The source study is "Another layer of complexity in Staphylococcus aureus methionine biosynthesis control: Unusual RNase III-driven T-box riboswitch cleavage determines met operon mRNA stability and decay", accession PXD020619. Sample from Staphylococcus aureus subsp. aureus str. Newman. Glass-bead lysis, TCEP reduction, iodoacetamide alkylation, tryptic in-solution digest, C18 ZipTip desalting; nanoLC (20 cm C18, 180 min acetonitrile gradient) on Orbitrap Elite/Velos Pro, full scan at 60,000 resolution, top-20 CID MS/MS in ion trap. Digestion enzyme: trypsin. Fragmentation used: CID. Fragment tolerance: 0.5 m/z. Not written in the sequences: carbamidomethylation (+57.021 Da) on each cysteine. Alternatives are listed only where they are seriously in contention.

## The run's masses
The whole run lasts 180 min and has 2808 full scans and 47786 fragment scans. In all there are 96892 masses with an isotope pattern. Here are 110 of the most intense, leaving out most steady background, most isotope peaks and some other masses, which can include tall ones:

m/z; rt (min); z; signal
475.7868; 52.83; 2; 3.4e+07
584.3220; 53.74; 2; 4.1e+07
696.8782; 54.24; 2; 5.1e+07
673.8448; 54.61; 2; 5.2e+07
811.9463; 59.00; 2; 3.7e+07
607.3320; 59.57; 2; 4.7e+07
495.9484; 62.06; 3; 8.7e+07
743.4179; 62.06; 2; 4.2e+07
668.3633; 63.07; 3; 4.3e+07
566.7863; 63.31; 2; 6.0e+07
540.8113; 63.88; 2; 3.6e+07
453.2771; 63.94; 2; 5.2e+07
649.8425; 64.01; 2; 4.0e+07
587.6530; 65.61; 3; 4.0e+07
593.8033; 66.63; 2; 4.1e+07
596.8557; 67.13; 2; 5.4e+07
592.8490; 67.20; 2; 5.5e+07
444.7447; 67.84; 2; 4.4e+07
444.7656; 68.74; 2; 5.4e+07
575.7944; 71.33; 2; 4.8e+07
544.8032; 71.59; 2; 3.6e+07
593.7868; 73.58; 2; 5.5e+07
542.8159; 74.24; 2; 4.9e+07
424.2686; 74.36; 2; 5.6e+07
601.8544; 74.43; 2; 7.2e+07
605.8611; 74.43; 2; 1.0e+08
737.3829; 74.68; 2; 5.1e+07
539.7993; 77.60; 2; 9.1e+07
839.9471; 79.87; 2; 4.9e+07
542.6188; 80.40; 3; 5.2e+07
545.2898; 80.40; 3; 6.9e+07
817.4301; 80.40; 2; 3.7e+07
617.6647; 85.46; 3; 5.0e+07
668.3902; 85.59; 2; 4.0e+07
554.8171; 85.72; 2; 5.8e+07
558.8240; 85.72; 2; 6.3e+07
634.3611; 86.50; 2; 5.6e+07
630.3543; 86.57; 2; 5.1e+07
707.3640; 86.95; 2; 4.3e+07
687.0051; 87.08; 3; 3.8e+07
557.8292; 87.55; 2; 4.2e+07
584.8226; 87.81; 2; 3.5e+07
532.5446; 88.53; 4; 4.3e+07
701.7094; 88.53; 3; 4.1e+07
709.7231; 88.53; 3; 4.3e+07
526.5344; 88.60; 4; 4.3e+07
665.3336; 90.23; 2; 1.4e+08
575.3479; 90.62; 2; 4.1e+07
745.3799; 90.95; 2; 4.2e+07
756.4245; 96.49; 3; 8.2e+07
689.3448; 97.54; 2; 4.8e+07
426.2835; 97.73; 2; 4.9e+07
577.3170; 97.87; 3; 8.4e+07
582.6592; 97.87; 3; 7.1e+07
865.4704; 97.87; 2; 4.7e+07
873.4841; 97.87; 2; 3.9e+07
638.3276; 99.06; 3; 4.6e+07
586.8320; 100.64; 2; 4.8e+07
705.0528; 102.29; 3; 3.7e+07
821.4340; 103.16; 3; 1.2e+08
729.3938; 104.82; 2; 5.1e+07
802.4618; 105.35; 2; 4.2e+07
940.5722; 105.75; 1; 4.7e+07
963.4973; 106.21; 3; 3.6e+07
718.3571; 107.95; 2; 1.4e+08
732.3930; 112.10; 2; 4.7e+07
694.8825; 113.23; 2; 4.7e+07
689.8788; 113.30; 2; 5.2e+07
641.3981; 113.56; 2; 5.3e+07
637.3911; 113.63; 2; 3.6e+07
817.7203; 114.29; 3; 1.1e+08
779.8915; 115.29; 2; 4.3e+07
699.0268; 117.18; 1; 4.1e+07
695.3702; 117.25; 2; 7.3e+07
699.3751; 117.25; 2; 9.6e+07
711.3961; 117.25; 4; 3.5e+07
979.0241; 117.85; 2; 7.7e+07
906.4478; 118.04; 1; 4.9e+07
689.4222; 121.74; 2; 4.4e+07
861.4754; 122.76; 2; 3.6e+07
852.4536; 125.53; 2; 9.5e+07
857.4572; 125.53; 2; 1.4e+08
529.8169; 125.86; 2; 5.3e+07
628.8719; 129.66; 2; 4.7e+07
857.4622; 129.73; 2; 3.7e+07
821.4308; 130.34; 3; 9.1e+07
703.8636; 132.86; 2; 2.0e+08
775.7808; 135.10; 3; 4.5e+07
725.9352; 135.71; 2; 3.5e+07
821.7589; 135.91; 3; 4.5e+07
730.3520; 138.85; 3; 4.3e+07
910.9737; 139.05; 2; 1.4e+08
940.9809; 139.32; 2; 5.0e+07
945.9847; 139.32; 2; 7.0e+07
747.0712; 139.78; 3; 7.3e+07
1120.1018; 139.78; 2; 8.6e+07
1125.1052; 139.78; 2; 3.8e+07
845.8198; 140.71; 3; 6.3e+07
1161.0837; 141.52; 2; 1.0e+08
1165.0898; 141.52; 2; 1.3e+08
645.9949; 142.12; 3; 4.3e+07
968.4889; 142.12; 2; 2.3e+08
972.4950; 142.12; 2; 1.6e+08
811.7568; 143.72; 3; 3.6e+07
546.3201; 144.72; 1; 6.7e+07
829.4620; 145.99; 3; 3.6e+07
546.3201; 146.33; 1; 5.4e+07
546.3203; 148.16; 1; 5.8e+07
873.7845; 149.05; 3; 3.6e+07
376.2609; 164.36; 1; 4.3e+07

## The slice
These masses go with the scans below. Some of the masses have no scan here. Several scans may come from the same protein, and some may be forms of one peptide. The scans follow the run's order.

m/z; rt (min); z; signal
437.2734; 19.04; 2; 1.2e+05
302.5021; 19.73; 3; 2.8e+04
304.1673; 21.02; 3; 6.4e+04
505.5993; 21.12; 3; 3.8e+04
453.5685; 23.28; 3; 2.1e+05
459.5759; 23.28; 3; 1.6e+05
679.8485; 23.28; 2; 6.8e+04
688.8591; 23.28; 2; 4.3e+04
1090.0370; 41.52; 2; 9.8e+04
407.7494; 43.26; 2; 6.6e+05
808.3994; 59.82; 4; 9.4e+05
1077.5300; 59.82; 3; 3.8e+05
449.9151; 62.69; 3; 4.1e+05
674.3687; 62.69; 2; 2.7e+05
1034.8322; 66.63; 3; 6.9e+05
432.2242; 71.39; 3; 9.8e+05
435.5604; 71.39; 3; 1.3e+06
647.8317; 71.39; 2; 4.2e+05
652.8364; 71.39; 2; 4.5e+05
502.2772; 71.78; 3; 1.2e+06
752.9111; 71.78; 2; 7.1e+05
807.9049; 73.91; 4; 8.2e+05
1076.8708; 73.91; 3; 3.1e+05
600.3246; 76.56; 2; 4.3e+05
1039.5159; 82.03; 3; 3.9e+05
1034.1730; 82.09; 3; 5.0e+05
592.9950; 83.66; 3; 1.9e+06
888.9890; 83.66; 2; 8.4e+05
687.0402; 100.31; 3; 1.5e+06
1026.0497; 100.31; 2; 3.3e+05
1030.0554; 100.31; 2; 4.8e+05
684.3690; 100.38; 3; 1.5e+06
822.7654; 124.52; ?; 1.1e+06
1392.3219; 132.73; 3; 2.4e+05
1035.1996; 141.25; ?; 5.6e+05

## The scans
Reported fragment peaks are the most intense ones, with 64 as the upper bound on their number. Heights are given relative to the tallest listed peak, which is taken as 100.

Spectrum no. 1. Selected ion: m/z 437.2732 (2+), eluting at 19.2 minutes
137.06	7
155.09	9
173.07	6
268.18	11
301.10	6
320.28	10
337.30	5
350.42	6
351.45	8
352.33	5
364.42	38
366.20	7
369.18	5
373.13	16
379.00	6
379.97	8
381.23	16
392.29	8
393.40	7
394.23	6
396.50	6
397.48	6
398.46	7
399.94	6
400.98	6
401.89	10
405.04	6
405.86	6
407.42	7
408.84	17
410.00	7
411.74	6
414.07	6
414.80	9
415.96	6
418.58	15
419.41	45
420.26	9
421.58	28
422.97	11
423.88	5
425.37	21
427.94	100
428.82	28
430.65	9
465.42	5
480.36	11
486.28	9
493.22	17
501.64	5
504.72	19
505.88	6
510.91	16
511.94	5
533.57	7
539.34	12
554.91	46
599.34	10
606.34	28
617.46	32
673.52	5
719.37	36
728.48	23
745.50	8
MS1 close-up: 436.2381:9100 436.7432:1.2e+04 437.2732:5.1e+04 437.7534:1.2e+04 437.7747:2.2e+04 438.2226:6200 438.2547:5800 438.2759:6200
Potential peptides: {"GAQHVIIK(+8)": "near certain"}
Fragment assignments:
mz,ion
427.94,prec-H2O^2
719.37,b7
617.46,y5
606.34,b6
728.48,y6-NH3
408.84,y7^2
493.22,b5
373.13,y6^2
381.23,y3
480.36,y4
268.18,y2
599.34,y5-H2O
155.09,y1
745.50,y6
137.06,y1-H2O
366.20,a4

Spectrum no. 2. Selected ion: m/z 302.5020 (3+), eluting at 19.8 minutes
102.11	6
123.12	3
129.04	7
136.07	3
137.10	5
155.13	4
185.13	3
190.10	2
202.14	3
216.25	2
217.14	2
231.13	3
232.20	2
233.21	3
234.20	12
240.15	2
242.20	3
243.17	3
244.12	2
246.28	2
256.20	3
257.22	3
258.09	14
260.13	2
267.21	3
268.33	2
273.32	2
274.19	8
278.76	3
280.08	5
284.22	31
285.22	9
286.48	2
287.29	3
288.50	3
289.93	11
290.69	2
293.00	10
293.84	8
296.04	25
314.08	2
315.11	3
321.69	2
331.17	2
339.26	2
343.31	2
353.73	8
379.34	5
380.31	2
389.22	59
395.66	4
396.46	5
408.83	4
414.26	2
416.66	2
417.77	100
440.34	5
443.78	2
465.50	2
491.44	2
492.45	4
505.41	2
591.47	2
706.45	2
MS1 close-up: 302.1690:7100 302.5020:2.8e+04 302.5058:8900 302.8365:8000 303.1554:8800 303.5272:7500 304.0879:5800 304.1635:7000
Potential peptides: {"AGADVIHSK(+8)": "near certain"}
Fragment assignments:
mz,ion
417.77,y8^2
389.22,y7^2
296.04,y5^2
353.73,y6^2
129.04,b2
379.34,y3
492.45,y4
155.13,y1
315.11,b4
242.20,y2
591.47,y5
414.26,b5

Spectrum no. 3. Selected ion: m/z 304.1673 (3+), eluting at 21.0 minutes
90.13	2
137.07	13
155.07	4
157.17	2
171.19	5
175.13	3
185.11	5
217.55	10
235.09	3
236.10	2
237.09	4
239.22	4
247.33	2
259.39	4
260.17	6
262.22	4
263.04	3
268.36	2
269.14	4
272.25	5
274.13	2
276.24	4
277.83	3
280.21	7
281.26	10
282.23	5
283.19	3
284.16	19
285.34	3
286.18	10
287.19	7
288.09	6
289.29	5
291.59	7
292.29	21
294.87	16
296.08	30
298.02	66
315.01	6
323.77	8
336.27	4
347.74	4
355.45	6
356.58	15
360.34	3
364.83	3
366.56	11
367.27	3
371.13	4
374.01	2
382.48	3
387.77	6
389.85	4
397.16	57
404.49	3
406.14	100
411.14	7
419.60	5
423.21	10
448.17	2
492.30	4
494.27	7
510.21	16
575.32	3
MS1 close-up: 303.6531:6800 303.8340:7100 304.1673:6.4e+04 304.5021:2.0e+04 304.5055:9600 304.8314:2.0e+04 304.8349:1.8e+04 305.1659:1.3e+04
Potential peptides: {"VVHTGDFK(+8)": "very likely"}
Fragment assignments:
mz,ion
406.14,y7^2
298.02,prec-H2O^3
397.16,y7-H2O^2
296.08,b6-H2O^2
284.16,y2-H2O
356.58,y6^2
137.07,y1-H2O
494.27,b5
336.27,b3
155.07,y1
575.32,y5

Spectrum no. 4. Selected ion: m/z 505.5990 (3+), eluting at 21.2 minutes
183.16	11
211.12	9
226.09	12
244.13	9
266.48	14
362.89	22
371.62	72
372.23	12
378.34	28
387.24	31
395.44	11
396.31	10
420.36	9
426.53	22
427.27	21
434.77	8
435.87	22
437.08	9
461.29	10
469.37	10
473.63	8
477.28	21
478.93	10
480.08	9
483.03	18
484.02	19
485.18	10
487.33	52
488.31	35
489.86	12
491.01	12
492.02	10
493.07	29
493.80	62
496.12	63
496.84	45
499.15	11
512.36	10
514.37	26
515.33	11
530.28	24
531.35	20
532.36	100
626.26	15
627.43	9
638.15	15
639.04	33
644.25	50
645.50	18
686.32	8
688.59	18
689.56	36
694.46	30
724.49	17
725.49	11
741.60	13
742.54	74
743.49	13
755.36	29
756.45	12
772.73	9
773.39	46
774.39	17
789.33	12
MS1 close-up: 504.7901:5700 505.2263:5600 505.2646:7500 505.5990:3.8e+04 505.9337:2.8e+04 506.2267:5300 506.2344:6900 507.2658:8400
Potential peptides: {"HTYQNEPLPNR(+10)K(+8)": "near certain"}
Fragment assignments:
mz,ion
532.36,y4
742.54,y6
371.62,y6^2
644.25,b5
773.39,b6
689.56,y11^2
639.04,y10^2
387.24,b6^2
755.36,b6-H2O
514.37,y4-H2O
530.28,b4
435.87,b7^2
645.50,y5
774.39,b6+i
626.26,b5-H2O
743.49,y6+i
756.45,b6-H2O+i
211.12,a2

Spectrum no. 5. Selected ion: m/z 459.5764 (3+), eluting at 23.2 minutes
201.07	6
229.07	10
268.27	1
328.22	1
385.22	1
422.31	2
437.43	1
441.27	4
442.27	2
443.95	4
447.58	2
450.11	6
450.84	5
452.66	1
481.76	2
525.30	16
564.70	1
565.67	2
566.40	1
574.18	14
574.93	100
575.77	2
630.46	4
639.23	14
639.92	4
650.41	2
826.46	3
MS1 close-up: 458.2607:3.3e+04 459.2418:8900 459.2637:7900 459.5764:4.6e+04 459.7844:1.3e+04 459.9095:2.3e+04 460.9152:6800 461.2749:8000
Potential peptides: {"VEVSK(+8)PESQAER(+10)": "near certain"}
Fragment assignments:
mz,ion
574.93,y10^2
525.30,y9^2
639.23,y11^2
229.07,b2
201.07,a2
826.46,y7
481.76,y8^2

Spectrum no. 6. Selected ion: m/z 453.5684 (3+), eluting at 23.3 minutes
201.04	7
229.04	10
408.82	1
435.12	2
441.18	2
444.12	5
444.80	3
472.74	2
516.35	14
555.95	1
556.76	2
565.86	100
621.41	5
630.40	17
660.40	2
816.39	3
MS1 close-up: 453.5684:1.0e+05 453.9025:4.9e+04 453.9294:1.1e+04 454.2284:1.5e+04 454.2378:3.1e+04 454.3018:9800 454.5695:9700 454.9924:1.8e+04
Compared with scan 5, the neutral mass is about 18.02 Da lighter. Shared peaks include that scan's b2. Moved by the same mass, divided by the ion's charge: that scan's y9^2 to 516.35, y10^2 to 565.86, y11^2 to 630.40.
Potential peptides: {"VEVSKPESQAER": "very likely"}
Fragment assignments:
mz,ion
565.86,y10^2
630.40,y11^2
516.35,y9^2
229.04,b2
201.04,a2
621.41,y11-H2O^2
816.39,y7

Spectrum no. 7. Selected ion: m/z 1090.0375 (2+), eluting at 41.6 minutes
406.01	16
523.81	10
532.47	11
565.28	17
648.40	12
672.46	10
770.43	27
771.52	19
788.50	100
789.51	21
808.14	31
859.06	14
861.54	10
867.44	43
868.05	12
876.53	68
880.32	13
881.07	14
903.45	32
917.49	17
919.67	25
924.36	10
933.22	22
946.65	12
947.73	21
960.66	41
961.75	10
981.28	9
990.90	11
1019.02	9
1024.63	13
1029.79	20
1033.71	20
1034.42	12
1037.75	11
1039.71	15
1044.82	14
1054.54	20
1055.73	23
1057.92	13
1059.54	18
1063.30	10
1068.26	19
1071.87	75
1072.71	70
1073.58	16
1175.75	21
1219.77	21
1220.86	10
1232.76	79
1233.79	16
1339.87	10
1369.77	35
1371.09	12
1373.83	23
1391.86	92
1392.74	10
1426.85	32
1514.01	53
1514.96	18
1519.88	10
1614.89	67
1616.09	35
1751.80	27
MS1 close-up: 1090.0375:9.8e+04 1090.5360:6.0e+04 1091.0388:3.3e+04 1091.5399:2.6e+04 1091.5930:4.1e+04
Potential peptides: {"ISNIHTSGHGSQGDQQLMLR": "near certain"}
Fragment assignments:
mz,ion
788.50,y6
1391.86,b14
1232.76,y11
876.53,y16^2
1614.89,y15
1514.01,y14
960.66,y8
1369.77,y12
1616.09,y15+i
1426.85,y13
903.45,y7
808.14,y15^2
1751.80,y16
919.67,a9
1373.83,b14-H2O
933.22,y17^2
947.73,b9
1175.75,y10
1219.77,b12
789.51,y6+i
1033.71,y19^2
1514.96,y14+i
565.28,b5
1233.79,y11+i
946.65,b18^2
648.40,b6-H2O
532.47,y4
961.75,y8+i
1392.74,b14+i
1220.86,b12+i
1519.88,b15

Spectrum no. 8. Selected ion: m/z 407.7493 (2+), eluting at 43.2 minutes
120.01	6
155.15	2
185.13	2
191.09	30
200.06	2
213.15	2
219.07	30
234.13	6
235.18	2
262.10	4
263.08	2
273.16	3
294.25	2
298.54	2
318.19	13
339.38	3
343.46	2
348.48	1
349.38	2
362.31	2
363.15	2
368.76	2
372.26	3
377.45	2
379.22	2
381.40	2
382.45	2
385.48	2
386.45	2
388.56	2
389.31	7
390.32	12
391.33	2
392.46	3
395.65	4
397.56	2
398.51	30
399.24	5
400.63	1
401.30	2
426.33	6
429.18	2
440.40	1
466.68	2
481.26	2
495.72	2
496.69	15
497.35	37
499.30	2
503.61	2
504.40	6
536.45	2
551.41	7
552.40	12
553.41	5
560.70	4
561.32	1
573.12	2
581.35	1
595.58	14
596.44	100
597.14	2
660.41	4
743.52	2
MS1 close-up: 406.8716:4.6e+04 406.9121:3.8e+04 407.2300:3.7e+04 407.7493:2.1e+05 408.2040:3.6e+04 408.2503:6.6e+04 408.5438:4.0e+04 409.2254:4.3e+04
Potential peptides: {"AFVASAIK(+8)": "near certain"}
Fragment assignments:
mz,ion
596.44,y6
497.35,y5
398.51,prec-H2O^2
219.07,b2
191.09,a2
318.19,b3
389.31,b4
120.01,imm. F
426.33,y4
660.41,b7
339.38,y3

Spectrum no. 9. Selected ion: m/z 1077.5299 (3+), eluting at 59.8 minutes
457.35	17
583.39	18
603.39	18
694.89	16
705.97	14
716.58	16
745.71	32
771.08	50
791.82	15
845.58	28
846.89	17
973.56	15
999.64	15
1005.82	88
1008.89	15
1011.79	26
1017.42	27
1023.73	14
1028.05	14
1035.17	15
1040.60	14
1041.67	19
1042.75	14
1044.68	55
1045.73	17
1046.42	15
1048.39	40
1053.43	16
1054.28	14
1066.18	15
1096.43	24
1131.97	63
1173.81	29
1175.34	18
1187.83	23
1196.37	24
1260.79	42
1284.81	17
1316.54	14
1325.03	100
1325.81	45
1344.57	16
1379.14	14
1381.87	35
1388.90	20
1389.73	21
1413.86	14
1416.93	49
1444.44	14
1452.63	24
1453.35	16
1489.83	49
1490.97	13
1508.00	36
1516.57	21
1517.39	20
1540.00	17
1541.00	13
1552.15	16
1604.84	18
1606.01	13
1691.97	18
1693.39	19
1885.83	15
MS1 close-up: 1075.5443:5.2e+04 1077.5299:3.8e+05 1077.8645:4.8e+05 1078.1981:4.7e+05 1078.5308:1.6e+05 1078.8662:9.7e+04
Potential peptides: {"AQQAAIKEEASANNLSDTSQEAQEIQEAKK": "near certain"}
Fragment assignments:
mz,ion
1325.03,y24^2
1131.97,y21^2
1044.68,y9
1489.83,y13
1416.93,y26^2
1260.79,y23^2
745.71,y13^2
1173.81,y10
845.58,y7
1017.42,y18^2
1452.63,y27^2
1096.43,y20^2
1196.37,y22^2
1516.57,y28^2
1389.73,y12+i
1388.90,y12
1691.97,y15
583.39,b6
603.39,y5
1604.84,y14
1540.00,b15
846.89,y15^2
1284.81,y11-NH3 or a13
457.35,y4-H2O
1045.73,y9+i
694.89,y12^2
716.58,y6
973.56,y8
1379.14,b26^2
1040.60,b10
1606.01,y14+i
1541.00,b15+i
1490.97,y13+i

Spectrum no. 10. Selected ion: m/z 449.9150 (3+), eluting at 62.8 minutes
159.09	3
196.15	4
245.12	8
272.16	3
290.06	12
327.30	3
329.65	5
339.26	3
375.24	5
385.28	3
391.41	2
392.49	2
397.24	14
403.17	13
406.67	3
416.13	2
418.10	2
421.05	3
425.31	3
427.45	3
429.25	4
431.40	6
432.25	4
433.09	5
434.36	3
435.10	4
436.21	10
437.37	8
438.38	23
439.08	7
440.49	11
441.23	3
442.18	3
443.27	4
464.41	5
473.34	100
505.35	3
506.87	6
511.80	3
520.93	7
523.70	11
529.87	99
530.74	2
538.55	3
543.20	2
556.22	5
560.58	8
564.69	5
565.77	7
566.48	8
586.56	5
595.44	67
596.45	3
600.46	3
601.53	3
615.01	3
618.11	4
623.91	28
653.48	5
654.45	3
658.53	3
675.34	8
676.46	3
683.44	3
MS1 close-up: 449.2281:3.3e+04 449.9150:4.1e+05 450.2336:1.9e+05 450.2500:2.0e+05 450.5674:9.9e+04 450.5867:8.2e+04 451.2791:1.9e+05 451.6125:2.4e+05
Potential peptides: {"TGMLGTEEIIKR": "near certain"}
Fragment assignments:
mz,ion
473.34,y8^2
529.87,y9^2
595.44,y10^2
623.91,y11^2
397.24,y10^3
403.17,b4
290.06,b3
523.70,b10^2
436.21,y7-NH3^2 or y7-H2O^2
159.09,b2
658.53,y5

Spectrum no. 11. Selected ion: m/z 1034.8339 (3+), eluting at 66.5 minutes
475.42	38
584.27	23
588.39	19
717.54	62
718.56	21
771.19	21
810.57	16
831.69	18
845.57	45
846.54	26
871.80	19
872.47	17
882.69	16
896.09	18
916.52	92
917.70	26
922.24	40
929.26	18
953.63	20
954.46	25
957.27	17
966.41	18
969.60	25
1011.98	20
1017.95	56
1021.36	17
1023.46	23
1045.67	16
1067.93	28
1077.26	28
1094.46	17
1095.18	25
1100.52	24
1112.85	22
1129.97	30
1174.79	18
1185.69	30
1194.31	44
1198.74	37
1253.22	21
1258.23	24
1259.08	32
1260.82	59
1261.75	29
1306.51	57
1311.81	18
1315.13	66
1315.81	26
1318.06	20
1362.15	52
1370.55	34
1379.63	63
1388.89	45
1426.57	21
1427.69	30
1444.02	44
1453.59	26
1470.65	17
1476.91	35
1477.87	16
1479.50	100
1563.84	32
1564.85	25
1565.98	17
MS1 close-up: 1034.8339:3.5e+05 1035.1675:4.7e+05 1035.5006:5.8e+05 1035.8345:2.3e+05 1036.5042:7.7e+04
Relative to scan 9, the neutral mass is about 128.09 Da lighter. Shifted by that mass: scan 9's y5 to 475.42 (y4 here), y6 to 588.39 (y5 here), y7 to 717.54 (y6 here), y8 to 845.57 (y7 here), y9 to 916.52 (y8 here).
Potential peptides: {"AQQAAIKEEASANNLSDTSQEAQEIQEAK": "near certain"}
Fragment assignments:
mz,ion
916.52,y8
717.54,y6
1260.82,y11 or y23^2
845.57,y7
922.24,b18^2
475.42,y4
1198.74,b12
1476.91,y13
1563.84,y14
1129.97,b22^2
1067.93,y20^2
917.70,y8+i
846.54,y7+i
969.60,b9
1564.85,y14+i
1258.23,b24^2
718.56,y6+i
588.39,y5
871.80,b17^2
896.09,y16^2
1094.46,b21^2
1477.87,y13+i
1045.67,y9

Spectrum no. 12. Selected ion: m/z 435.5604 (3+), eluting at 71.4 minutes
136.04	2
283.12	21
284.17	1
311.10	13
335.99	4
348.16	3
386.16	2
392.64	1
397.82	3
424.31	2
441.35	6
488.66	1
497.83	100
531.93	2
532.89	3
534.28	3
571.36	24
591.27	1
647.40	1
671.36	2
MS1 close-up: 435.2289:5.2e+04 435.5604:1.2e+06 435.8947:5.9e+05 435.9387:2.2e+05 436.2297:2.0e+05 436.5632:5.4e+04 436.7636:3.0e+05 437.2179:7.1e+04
Potential peptides: {"YFLPIHGEYR(+10)": "near certain"}
Fragment assignments:
mz,ion
497.83,y8^2
571.36,y9^2
283.12,a2
311.10,b2
441.35,y7^2
534.28,y4
348.16,y2
671.36,y5
424.31,b3

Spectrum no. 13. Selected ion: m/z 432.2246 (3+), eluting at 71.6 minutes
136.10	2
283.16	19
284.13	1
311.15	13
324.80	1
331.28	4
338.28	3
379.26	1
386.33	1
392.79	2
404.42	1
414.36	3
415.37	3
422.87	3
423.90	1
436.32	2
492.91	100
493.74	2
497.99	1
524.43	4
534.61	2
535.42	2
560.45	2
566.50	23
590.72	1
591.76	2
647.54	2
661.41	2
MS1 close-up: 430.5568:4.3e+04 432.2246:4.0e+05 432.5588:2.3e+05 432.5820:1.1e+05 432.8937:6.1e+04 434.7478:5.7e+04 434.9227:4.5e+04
Against scan 12, the neutral mass is about 10.01 Da lighter. Shared peaks include scan 12's b2. Shifted by that mass, divided by the ion's charge: that scan's y2 to 338.28, y4 to 524.43, y5 to 661.41, y7^2 to 436.32, y8^2 to 492.91.
Potential peptides: {"YFLPIHGEYR": "near certain"}
Fragment assignments:
mz,ion
492.91,y8^2
566.50,y9^2
283.16,a2
311.15,b2
331.28,y5^2
524.43,y4
338.28,y2
661.41,y5
436.32,y7^2

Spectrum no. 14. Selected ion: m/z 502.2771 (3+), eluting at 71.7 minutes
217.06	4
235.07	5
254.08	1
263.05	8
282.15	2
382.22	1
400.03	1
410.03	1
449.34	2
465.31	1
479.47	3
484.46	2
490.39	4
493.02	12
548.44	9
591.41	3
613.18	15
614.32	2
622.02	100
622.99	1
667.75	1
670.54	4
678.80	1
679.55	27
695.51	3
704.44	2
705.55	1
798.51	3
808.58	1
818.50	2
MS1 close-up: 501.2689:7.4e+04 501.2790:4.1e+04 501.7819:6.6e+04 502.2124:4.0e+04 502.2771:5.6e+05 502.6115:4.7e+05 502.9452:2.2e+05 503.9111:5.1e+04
Potential peptides: {"FDFTPVGKPANIAK": "very likely"}
Fragment assignments:
mz,ion
622.02,y12^2
679.55,y13^2
613.18,y6
493.02,b4-H2O
548.44,y11^2
263.05,b2
235.07,a2
798.51,y8
614.32,y6+i

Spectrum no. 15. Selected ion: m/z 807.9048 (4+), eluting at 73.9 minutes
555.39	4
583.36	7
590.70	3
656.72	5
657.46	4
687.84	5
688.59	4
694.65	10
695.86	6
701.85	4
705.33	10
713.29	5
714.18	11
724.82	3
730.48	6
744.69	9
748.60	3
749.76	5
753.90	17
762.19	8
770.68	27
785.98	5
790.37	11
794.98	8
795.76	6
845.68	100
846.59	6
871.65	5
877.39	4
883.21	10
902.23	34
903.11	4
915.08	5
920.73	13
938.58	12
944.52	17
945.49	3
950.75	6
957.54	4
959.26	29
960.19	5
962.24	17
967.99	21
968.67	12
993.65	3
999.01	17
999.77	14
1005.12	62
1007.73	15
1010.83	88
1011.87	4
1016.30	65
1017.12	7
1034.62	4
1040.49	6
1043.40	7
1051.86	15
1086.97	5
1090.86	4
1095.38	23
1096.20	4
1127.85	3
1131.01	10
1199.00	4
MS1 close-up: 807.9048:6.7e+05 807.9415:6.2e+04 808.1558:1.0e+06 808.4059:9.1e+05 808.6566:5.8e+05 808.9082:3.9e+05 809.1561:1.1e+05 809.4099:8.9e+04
Potential peptides: {"AQQAAIKEEASANNLSDISQEAQEVQEAKK": "near certain"}
Fragment assignments:
mz,ion
845.68,y15^2
1010.83,y28^3
1016.30,y18^2
902.23,y16^2
959.26,y17^2
770.68,b15^2
1095.38,y20^2
967.99,y27^3
944.52,y26^3
1051.86,y19^2
920.73,y25^3
714.18,b14^2
1131.01,y21^2
744.69,y13^2
583.36,b6
1040.49,b10
871.65,b17^2

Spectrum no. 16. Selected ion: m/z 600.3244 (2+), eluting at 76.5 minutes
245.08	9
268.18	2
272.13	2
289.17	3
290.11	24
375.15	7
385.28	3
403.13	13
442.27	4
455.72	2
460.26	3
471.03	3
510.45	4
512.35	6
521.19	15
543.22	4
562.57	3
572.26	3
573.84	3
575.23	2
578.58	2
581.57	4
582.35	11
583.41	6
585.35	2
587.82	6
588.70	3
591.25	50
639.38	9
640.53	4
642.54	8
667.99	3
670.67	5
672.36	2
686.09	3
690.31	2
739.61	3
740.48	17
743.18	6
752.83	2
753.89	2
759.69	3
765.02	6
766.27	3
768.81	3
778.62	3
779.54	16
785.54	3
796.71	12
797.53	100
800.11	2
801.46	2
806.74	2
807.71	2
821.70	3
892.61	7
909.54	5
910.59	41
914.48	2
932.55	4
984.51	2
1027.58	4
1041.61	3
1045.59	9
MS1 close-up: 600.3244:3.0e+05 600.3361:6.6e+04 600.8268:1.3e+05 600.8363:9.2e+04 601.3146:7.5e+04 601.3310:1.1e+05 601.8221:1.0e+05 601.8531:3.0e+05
Relative to scan 10, the neutral mass is about 148.09 Da lighter. The peaks in common include scan 10's b3 and b4. Moved by the same mass, divided by the ion's charge: that scan's y5 to 510.45 (y4 here), y10^2 to 521.19 (y9^2 here).
Potential peptides: {"TGMLGTEEIIK(+8)": "near certain"}
Fragment assignments:
mz,ion
797.53,y7
591.25,prec-H2O^2
910.59,y8
290.11,b3
740.48,y6
779.54,y7-H2O
521.19,y9^2
403.13,b4
639.38,y5
1045.59,b10
892.61,y8-H2O
442.27,b5-H2O
543.22,b6-H2O
1027.58,b10-H2O
510.45,y4
640.53,y5+i
932.55,b9
460.26,b5
1041.61,y9
385.28,b4-H2O
914.48,b9-H2O
272.13,b3-H2O
801.46,b8-H2O
690.31,b7
268.18,y2
672.36,b7-H2O

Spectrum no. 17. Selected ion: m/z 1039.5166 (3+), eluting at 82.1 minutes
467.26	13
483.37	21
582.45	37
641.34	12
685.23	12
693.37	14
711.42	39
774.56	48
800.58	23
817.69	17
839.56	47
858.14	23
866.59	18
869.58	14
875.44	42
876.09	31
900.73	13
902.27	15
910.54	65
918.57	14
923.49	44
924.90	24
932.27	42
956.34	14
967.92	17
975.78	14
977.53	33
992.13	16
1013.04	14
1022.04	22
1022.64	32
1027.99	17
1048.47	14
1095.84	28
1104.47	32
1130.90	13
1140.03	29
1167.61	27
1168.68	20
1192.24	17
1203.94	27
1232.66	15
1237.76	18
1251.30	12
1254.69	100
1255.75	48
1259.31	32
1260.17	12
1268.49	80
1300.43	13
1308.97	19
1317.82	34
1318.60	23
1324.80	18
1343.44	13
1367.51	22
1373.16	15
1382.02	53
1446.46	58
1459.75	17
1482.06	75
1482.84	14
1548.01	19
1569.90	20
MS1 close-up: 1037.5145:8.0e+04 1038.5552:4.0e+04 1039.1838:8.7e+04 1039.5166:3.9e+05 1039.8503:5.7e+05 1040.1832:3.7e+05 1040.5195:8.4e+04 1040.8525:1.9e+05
Potential peptides: {"AQQAAIK(+8)EEASANNLSDISQEAQEVQEAK(+8)": "near certain"}
Fragment assignments:
mz,ion
1254.69,y11
1268.49,b24^2
1482.06,b28^2
910.54,y8
1446.46,b27^2
1382.02,b26^2
774.56,b15^2
1255.75,y11+i
839.56,y7
932.27,b18^2
875.44,b17^2
711.42,y6
582.45,y5
1317.82,b25^2
977.53,b9
1104.47,b21^2
1140.03,b22^2
1167.61,y10
1203.94,b23^2
483.37,y4
1569.90,y14
1168.68,y10+i
866.59,b17-H2O^2
956.34,y17^2
1048.47,b10
975.78,b19^2

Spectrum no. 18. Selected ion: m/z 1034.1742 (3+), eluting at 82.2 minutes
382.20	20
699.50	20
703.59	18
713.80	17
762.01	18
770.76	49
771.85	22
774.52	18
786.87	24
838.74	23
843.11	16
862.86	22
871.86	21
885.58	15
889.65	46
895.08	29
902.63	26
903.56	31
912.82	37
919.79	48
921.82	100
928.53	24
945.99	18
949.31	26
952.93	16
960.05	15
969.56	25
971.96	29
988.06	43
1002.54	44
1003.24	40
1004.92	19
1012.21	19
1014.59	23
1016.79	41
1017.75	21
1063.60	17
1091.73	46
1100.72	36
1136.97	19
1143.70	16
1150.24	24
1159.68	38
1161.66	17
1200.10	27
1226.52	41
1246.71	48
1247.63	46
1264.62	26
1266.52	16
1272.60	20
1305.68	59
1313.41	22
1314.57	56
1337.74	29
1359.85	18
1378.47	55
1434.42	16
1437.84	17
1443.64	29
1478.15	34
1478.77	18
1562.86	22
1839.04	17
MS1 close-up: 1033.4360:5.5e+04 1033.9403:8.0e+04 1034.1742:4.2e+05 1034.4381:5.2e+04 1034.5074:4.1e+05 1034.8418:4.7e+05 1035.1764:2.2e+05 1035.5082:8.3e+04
Compared with scan 15, this peptide measures about 128.09 Da lighter. Recurring here: scan 15's b14^2 and b15^2. Moved by the same mass, divided by the ion's charge: that scan's y17^2 to 895.08 (y16^2 here).
Potential peptides: {"AQQAAIKEEASANNLSDISQEAQEVQEAK": "very likely"}
Fragment assignments:
mz,ion
770.76,b15^2
1246.71,y11
1247.63,y11+i
1159.68,y10
1478.15,b28^2
895.08,y16^2
971.96,b19^2
902.63,y8
969.56,b9
862.86,b17-NH3^2 or b17-H2O^2
871.86,b17^2 or y24-H2O^3
382.20,b4-NH3
703.59,y6
1359.85,y12
713.80,b14^2

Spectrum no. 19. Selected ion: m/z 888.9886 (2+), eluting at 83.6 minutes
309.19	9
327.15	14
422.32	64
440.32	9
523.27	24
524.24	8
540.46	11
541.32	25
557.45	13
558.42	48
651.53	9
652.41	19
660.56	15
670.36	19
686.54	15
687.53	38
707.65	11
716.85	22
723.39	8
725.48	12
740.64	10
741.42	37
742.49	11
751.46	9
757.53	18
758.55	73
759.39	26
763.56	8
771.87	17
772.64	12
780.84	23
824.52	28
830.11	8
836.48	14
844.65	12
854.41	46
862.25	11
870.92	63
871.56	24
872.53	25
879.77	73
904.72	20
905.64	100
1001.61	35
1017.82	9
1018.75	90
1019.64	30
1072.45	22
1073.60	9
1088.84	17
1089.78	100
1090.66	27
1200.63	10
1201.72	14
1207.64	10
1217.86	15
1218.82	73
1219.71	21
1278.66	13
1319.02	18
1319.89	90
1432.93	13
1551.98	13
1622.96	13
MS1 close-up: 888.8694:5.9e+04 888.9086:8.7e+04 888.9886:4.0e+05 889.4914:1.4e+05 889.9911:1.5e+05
Potential peptides: {"ESQLTEALFAEK(+8)PVAK(+8)": "near certain"}
Fragment assignments:
mz,ion
905.64,y8
1089.78,y10
1018.75,y9
1319.89,y12
1218.82,y11
758.55,y7
879.77,prec-H2O^2
422.32,y4
558.42,y5
687.53,y6
741.42,b7-H2O
1001.61,b9-H2O
1019.64,b9
824.52,y15^2
1090.66,b10
872.53,b8
541.32,b5-H2O
1219.71,b11
670.36,b6-H2O
660.56,y12^2 or a6
327.15,b3-H2O
1201.72,y11-NH3 or b11-H2O
1432.93,y13
1622.96,b15
1551.98,b14
540.46,y5-H2O
740.64,y7-H2O
440.32,b4-H2O

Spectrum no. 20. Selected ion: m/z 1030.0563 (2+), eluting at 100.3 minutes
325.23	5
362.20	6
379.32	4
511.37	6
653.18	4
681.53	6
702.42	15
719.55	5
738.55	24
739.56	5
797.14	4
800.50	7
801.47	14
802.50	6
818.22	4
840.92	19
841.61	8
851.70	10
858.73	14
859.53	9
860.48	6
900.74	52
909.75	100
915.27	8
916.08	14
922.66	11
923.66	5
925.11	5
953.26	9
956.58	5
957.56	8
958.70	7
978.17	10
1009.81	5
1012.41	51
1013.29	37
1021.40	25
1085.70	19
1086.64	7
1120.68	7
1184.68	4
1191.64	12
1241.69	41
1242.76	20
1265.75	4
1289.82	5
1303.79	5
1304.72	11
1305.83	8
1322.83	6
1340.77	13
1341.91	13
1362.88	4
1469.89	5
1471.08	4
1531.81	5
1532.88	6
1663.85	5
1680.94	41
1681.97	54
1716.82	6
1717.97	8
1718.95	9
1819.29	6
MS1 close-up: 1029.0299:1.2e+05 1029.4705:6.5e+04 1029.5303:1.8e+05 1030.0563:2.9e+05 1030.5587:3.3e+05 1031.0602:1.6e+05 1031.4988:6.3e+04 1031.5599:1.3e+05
Potential peptides: {"QLHPNEVGVYALGGLGEIGK(+8)": "near certain"}
Fragment assignments:
mz,ion
909.75,y18^2
900.74,y18-H2O^2
1241.69,y13
1680.94,y17
1021.40,prec-H2O^2
738.55,y8
1242.76,y13+i
840.92,y17^2
1085.70,y11
702.42,b6-NH3
801.47,b7-NH3
1340.77,y14
1341.91,y14+i
1191.64,b11-NH3
1304.72,b12-NH3
922.66,y10
851.70,y9
953.26,b19^2
1718.95,b17-NH3+i
957.56,b9-NH3
1305.83,b12-NH3+i
1717.97,b17-NH3
1086.64,y11+i
1120.68,b10-NH3
800.50,b7-H2O
1716.82,b17-H2O
1322.83,y14-H2O
802.50,b7-NH3+i
511.37,y5
362.20,b3-NH3
681.53,y7
719.55,b6
956.58,b9-H2O
923.66,y10+i
1531.81,b15-NH3
739.56,y8+i
1303.79,b12-H2O
1469.89,y15
325.23,y3
379.32,b3
1184.68,y12
1471.08,y15+i

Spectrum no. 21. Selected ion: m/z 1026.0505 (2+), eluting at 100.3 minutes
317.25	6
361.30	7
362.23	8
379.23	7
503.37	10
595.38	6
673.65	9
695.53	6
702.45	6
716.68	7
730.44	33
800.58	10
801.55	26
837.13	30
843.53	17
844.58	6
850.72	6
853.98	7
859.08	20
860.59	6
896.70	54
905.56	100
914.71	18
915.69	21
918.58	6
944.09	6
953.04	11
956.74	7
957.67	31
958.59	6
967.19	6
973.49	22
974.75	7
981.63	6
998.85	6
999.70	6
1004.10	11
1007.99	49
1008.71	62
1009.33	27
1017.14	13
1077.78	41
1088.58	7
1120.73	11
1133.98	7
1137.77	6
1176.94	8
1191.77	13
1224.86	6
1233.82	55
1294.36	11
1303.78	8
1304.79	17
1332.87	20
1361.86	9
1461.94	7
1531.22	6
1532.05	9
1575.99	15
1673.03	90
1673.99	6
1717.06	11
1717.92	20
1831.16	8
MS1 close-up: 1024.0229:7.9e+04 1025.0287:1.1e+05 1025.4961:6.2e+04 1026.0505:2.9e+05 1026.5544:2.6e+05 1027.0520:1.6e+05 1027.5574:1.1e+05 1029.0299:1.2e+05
Against scan 20, the neutral mass is about 8.01 Da lighter. The peaks in common include scan 20's b3. Shifted by that mass: that scan's y3 to 317.25, y5 to 503.37, y7 to 673.65, y8 to 730.44, y9 to 843.53.
Potential peptides: {"QLHPNEVGVYALGGLGEIGK": "near certain"}
Fragment assignments:
mz,ion
905.56,y18^2
1673.03,y17
1233.82,y13
1077.78,y11
730.44,y8
957.67,b9-NH3
837.13,y17^2
801.55,b7-NH3
1332.87,y14
1717.92,b17-NH3
859.08,b17-H2O^2
914.71,y10
843.53,y9
1304.79,b12-NH3
1575.99,y16
1017.14,prec-H2O^2
1191.77,b11-NH3
1717.06,b17-H2O
953.04,b19^2 or y19-H2O^2
1120.73,b10-NH3
800.58,b7-H2O
503.37,y5
1532.05,b15-NH3
673.65,y7
1361.86,b13-NH3
1831.16,b18-NH3
1303.78,b12-H2O
362.23,b3-NH3
361.30,b3-H2O
974.75,b9
379.23,b3
1461.94,y15
956.74,b9-H2O
1673.99,y17+i
1137.77,b10
958.59,b9-NH3+i
317.25,y3
702.45,b6-NH3
844.58,y9+i

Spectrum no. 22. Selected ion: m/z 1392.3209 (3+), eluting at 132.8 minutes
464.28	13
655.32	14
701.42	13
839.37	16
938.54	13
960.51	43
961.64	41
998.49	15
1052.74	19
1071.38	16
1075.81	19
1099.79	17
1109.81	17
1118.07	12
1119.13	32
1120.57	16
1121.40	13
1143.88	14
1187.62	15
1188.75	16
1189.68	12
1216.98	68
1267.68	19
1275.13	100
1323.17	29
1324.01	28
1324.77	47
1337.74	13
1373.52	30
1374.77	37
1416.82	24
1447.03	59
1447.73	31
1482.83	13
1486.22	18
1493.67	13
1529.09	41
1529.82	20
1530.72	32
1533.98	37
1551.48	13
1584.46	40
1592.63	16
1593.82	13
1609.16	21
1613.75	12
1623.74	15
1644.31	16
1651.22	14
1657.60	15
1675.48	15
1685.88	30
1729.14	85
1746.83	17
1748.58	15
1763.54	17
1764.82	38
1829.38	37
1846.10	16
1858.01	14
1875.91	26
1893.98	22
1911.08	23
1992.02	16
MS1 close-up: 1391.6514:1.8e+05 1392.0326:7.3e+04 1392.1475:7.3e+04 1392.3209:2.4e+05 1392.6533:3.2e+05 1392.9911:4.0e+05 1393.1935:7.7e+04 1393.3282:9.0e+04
Potential peptides: {"AGEVYEASNAQYFVVDPVMVCKGEDEVLNPGNTEAMIK isolated at M+1": "long shot", "AGEVYEASNAQYFVVDPVMVCKGEDEVLN(deam)PGNTEAMIK": "long shot", "AGEVYEASNAQYFVVDPVMVCKGEDEVLNPGN(deam)TEAMIK": "long shot"}
Fragment assignments for the first candidate:
mz,ion
960.51,y9
1530.72,y14
1529.82,b14
1052.74,y19^2
1763.54,y32^2
1120.57,b11
1187.62,y11
1121.40,b11+i
1118.07,y20^2

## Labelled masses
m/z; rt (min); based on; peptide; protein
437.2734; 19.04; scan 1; GAQHVIIK(+8); thiD
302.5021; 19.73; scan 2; AGADVIHSK(+8); rnj1
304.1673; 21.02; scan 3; VVHTGDFK(+8); rnj1
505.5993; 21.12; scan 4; HTYQNEPLPNR(+10)K(+8); Uncharacterized protein (A0A0H3KH29)
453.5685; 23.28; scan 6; VEVSKPESQAER; Uncharacterized protein (A0A0H3KH29)
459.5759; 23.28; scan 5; VEVSK(+8)PESQAER(+10); Uncharacterized protein (A0A0H3KH29)
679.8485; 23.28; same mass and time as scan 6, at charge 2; VEVSKPESQAER; Uncharacterized protein (A0A0H3KH29)
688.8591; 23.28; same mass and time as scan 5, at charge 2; VEVSK(+8)PESQAER(+10); Uncharacterized protein (A0A0H3KH29)
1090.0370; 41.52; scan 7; ISNIHTSGHGSQGDQQLMLR; rnj1
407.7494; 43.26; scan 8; AFVASAIK(+8); thiD
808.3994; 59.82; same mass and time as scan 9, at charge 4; AQQAAIKEEASANNLSDTSQEAQEIQEAKK; Uncharacterized protein (A0A0H3KH29)
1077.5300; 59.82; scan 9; AQQAAIKEEASANNLSDTSQEAQEIQEAKK; Uncharacterized protein (A0A0H3KH29)
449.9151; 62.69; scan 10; TGMLGTEEIIKR; thiD
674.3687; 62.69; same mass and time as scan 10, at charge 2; TGMLGTEEIIKR; thiD
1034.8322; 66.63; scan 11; AQQAAIKEEASANNLSDTSQEAQEIQEAK; Uncharacterized protein (A0A0H3KH29)
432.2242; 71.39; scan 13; YFLPIHGEYR; rnj1
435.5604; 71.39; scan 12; YFLPIHGEYR(+10); rnj1
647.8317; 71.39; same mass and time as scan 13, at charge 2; YFLPIHGEYR; rnj1
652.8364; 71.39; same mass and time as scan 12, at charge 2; YFLPIHGEYR(+10); rnj1
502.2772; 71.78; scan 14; FDFTPVGKPANIAK; rnj1
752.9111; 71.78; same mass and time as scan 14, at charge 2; FDFTPVGKPANIAK; rnj1
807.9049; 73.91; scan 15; AQQAAIKEEASANNLSDISQEAQEVQEAKK; Uncharacterized protein (A0A0H3KH29)
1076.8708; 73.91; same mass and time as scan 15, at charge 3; AQQAAIKEEASANNLSDISQEAQEVQEAKK; Uncharacterized protein (A0A0H3KH29)
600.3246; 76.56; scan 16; TGMLGTEEIIK(+8); thiD
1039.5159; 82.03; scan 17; AQQAAIK(+8)EEASANNLSDISQEAQEVQEAK(+8); Uncharacterized protein (A0A0H3KH29)
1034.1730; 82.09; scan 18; AQQAAIKEEASANNLSDISQEAQEVQEAK; Uncharacterized protein (A0A0H3KH29)
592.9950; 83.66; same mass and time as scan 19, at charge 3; ESQLTEALFAEK(+8)PVAK(+8); Uncharacterized protein (A0A0H3KH29)
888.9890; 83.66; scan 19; ESQLTEALFAEK(+8)PVAK(+8); Uncharacterized protein (A0A0H3KH29)
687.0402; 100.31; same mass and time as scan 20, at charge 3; QLHPNEVGVYALGGLGEIGK(+8); rnj1
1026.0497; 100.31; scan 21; QLHPNEVGVYALGGLGEIGK; rnj1
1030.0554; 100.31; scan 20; QLHPNEVGVYALGGLGEIGK(+8); rnj1
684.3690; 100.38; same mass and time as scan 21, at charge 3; QLHPNEVGVYALGGLGEIGK; rnj1
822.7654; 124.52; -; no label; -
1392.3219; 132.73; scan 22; AGEVYEASNAQYFVVDPVMVCKGEDEVLNPGNTEAMIK isolated at M+1 (only a guess); thiD, if the peptide is right
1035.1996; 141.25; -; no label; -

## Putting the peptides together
- Scans 1, 8, 10 and 16: 4 peptides of pyridoxal kinase (thiD, A0A0H3K777). These scans cover residues 78-89, 169-176 and 239-246 of its 276 residues. Scan 22 may belong here too.
- Scans 2, 3, 7, 12, 13, 14, 20 and 21: 6 peptides of Ribonuclease J 1 (rnj1, Q99V09). These scans cover residues 3-22, 159-180, 351-379 and 385-394 of its 565 residues.
- Scans 4, 5, 6, 9, 11, 15, 17, 18 and 19: 7 peptides of Uncharacterized protein (NWMN_1631, A0A0H3KH29). These scans cover residues 15-26, 102-130, 155-184, 261-290, 310-321 and 339-354 of its 505 residues.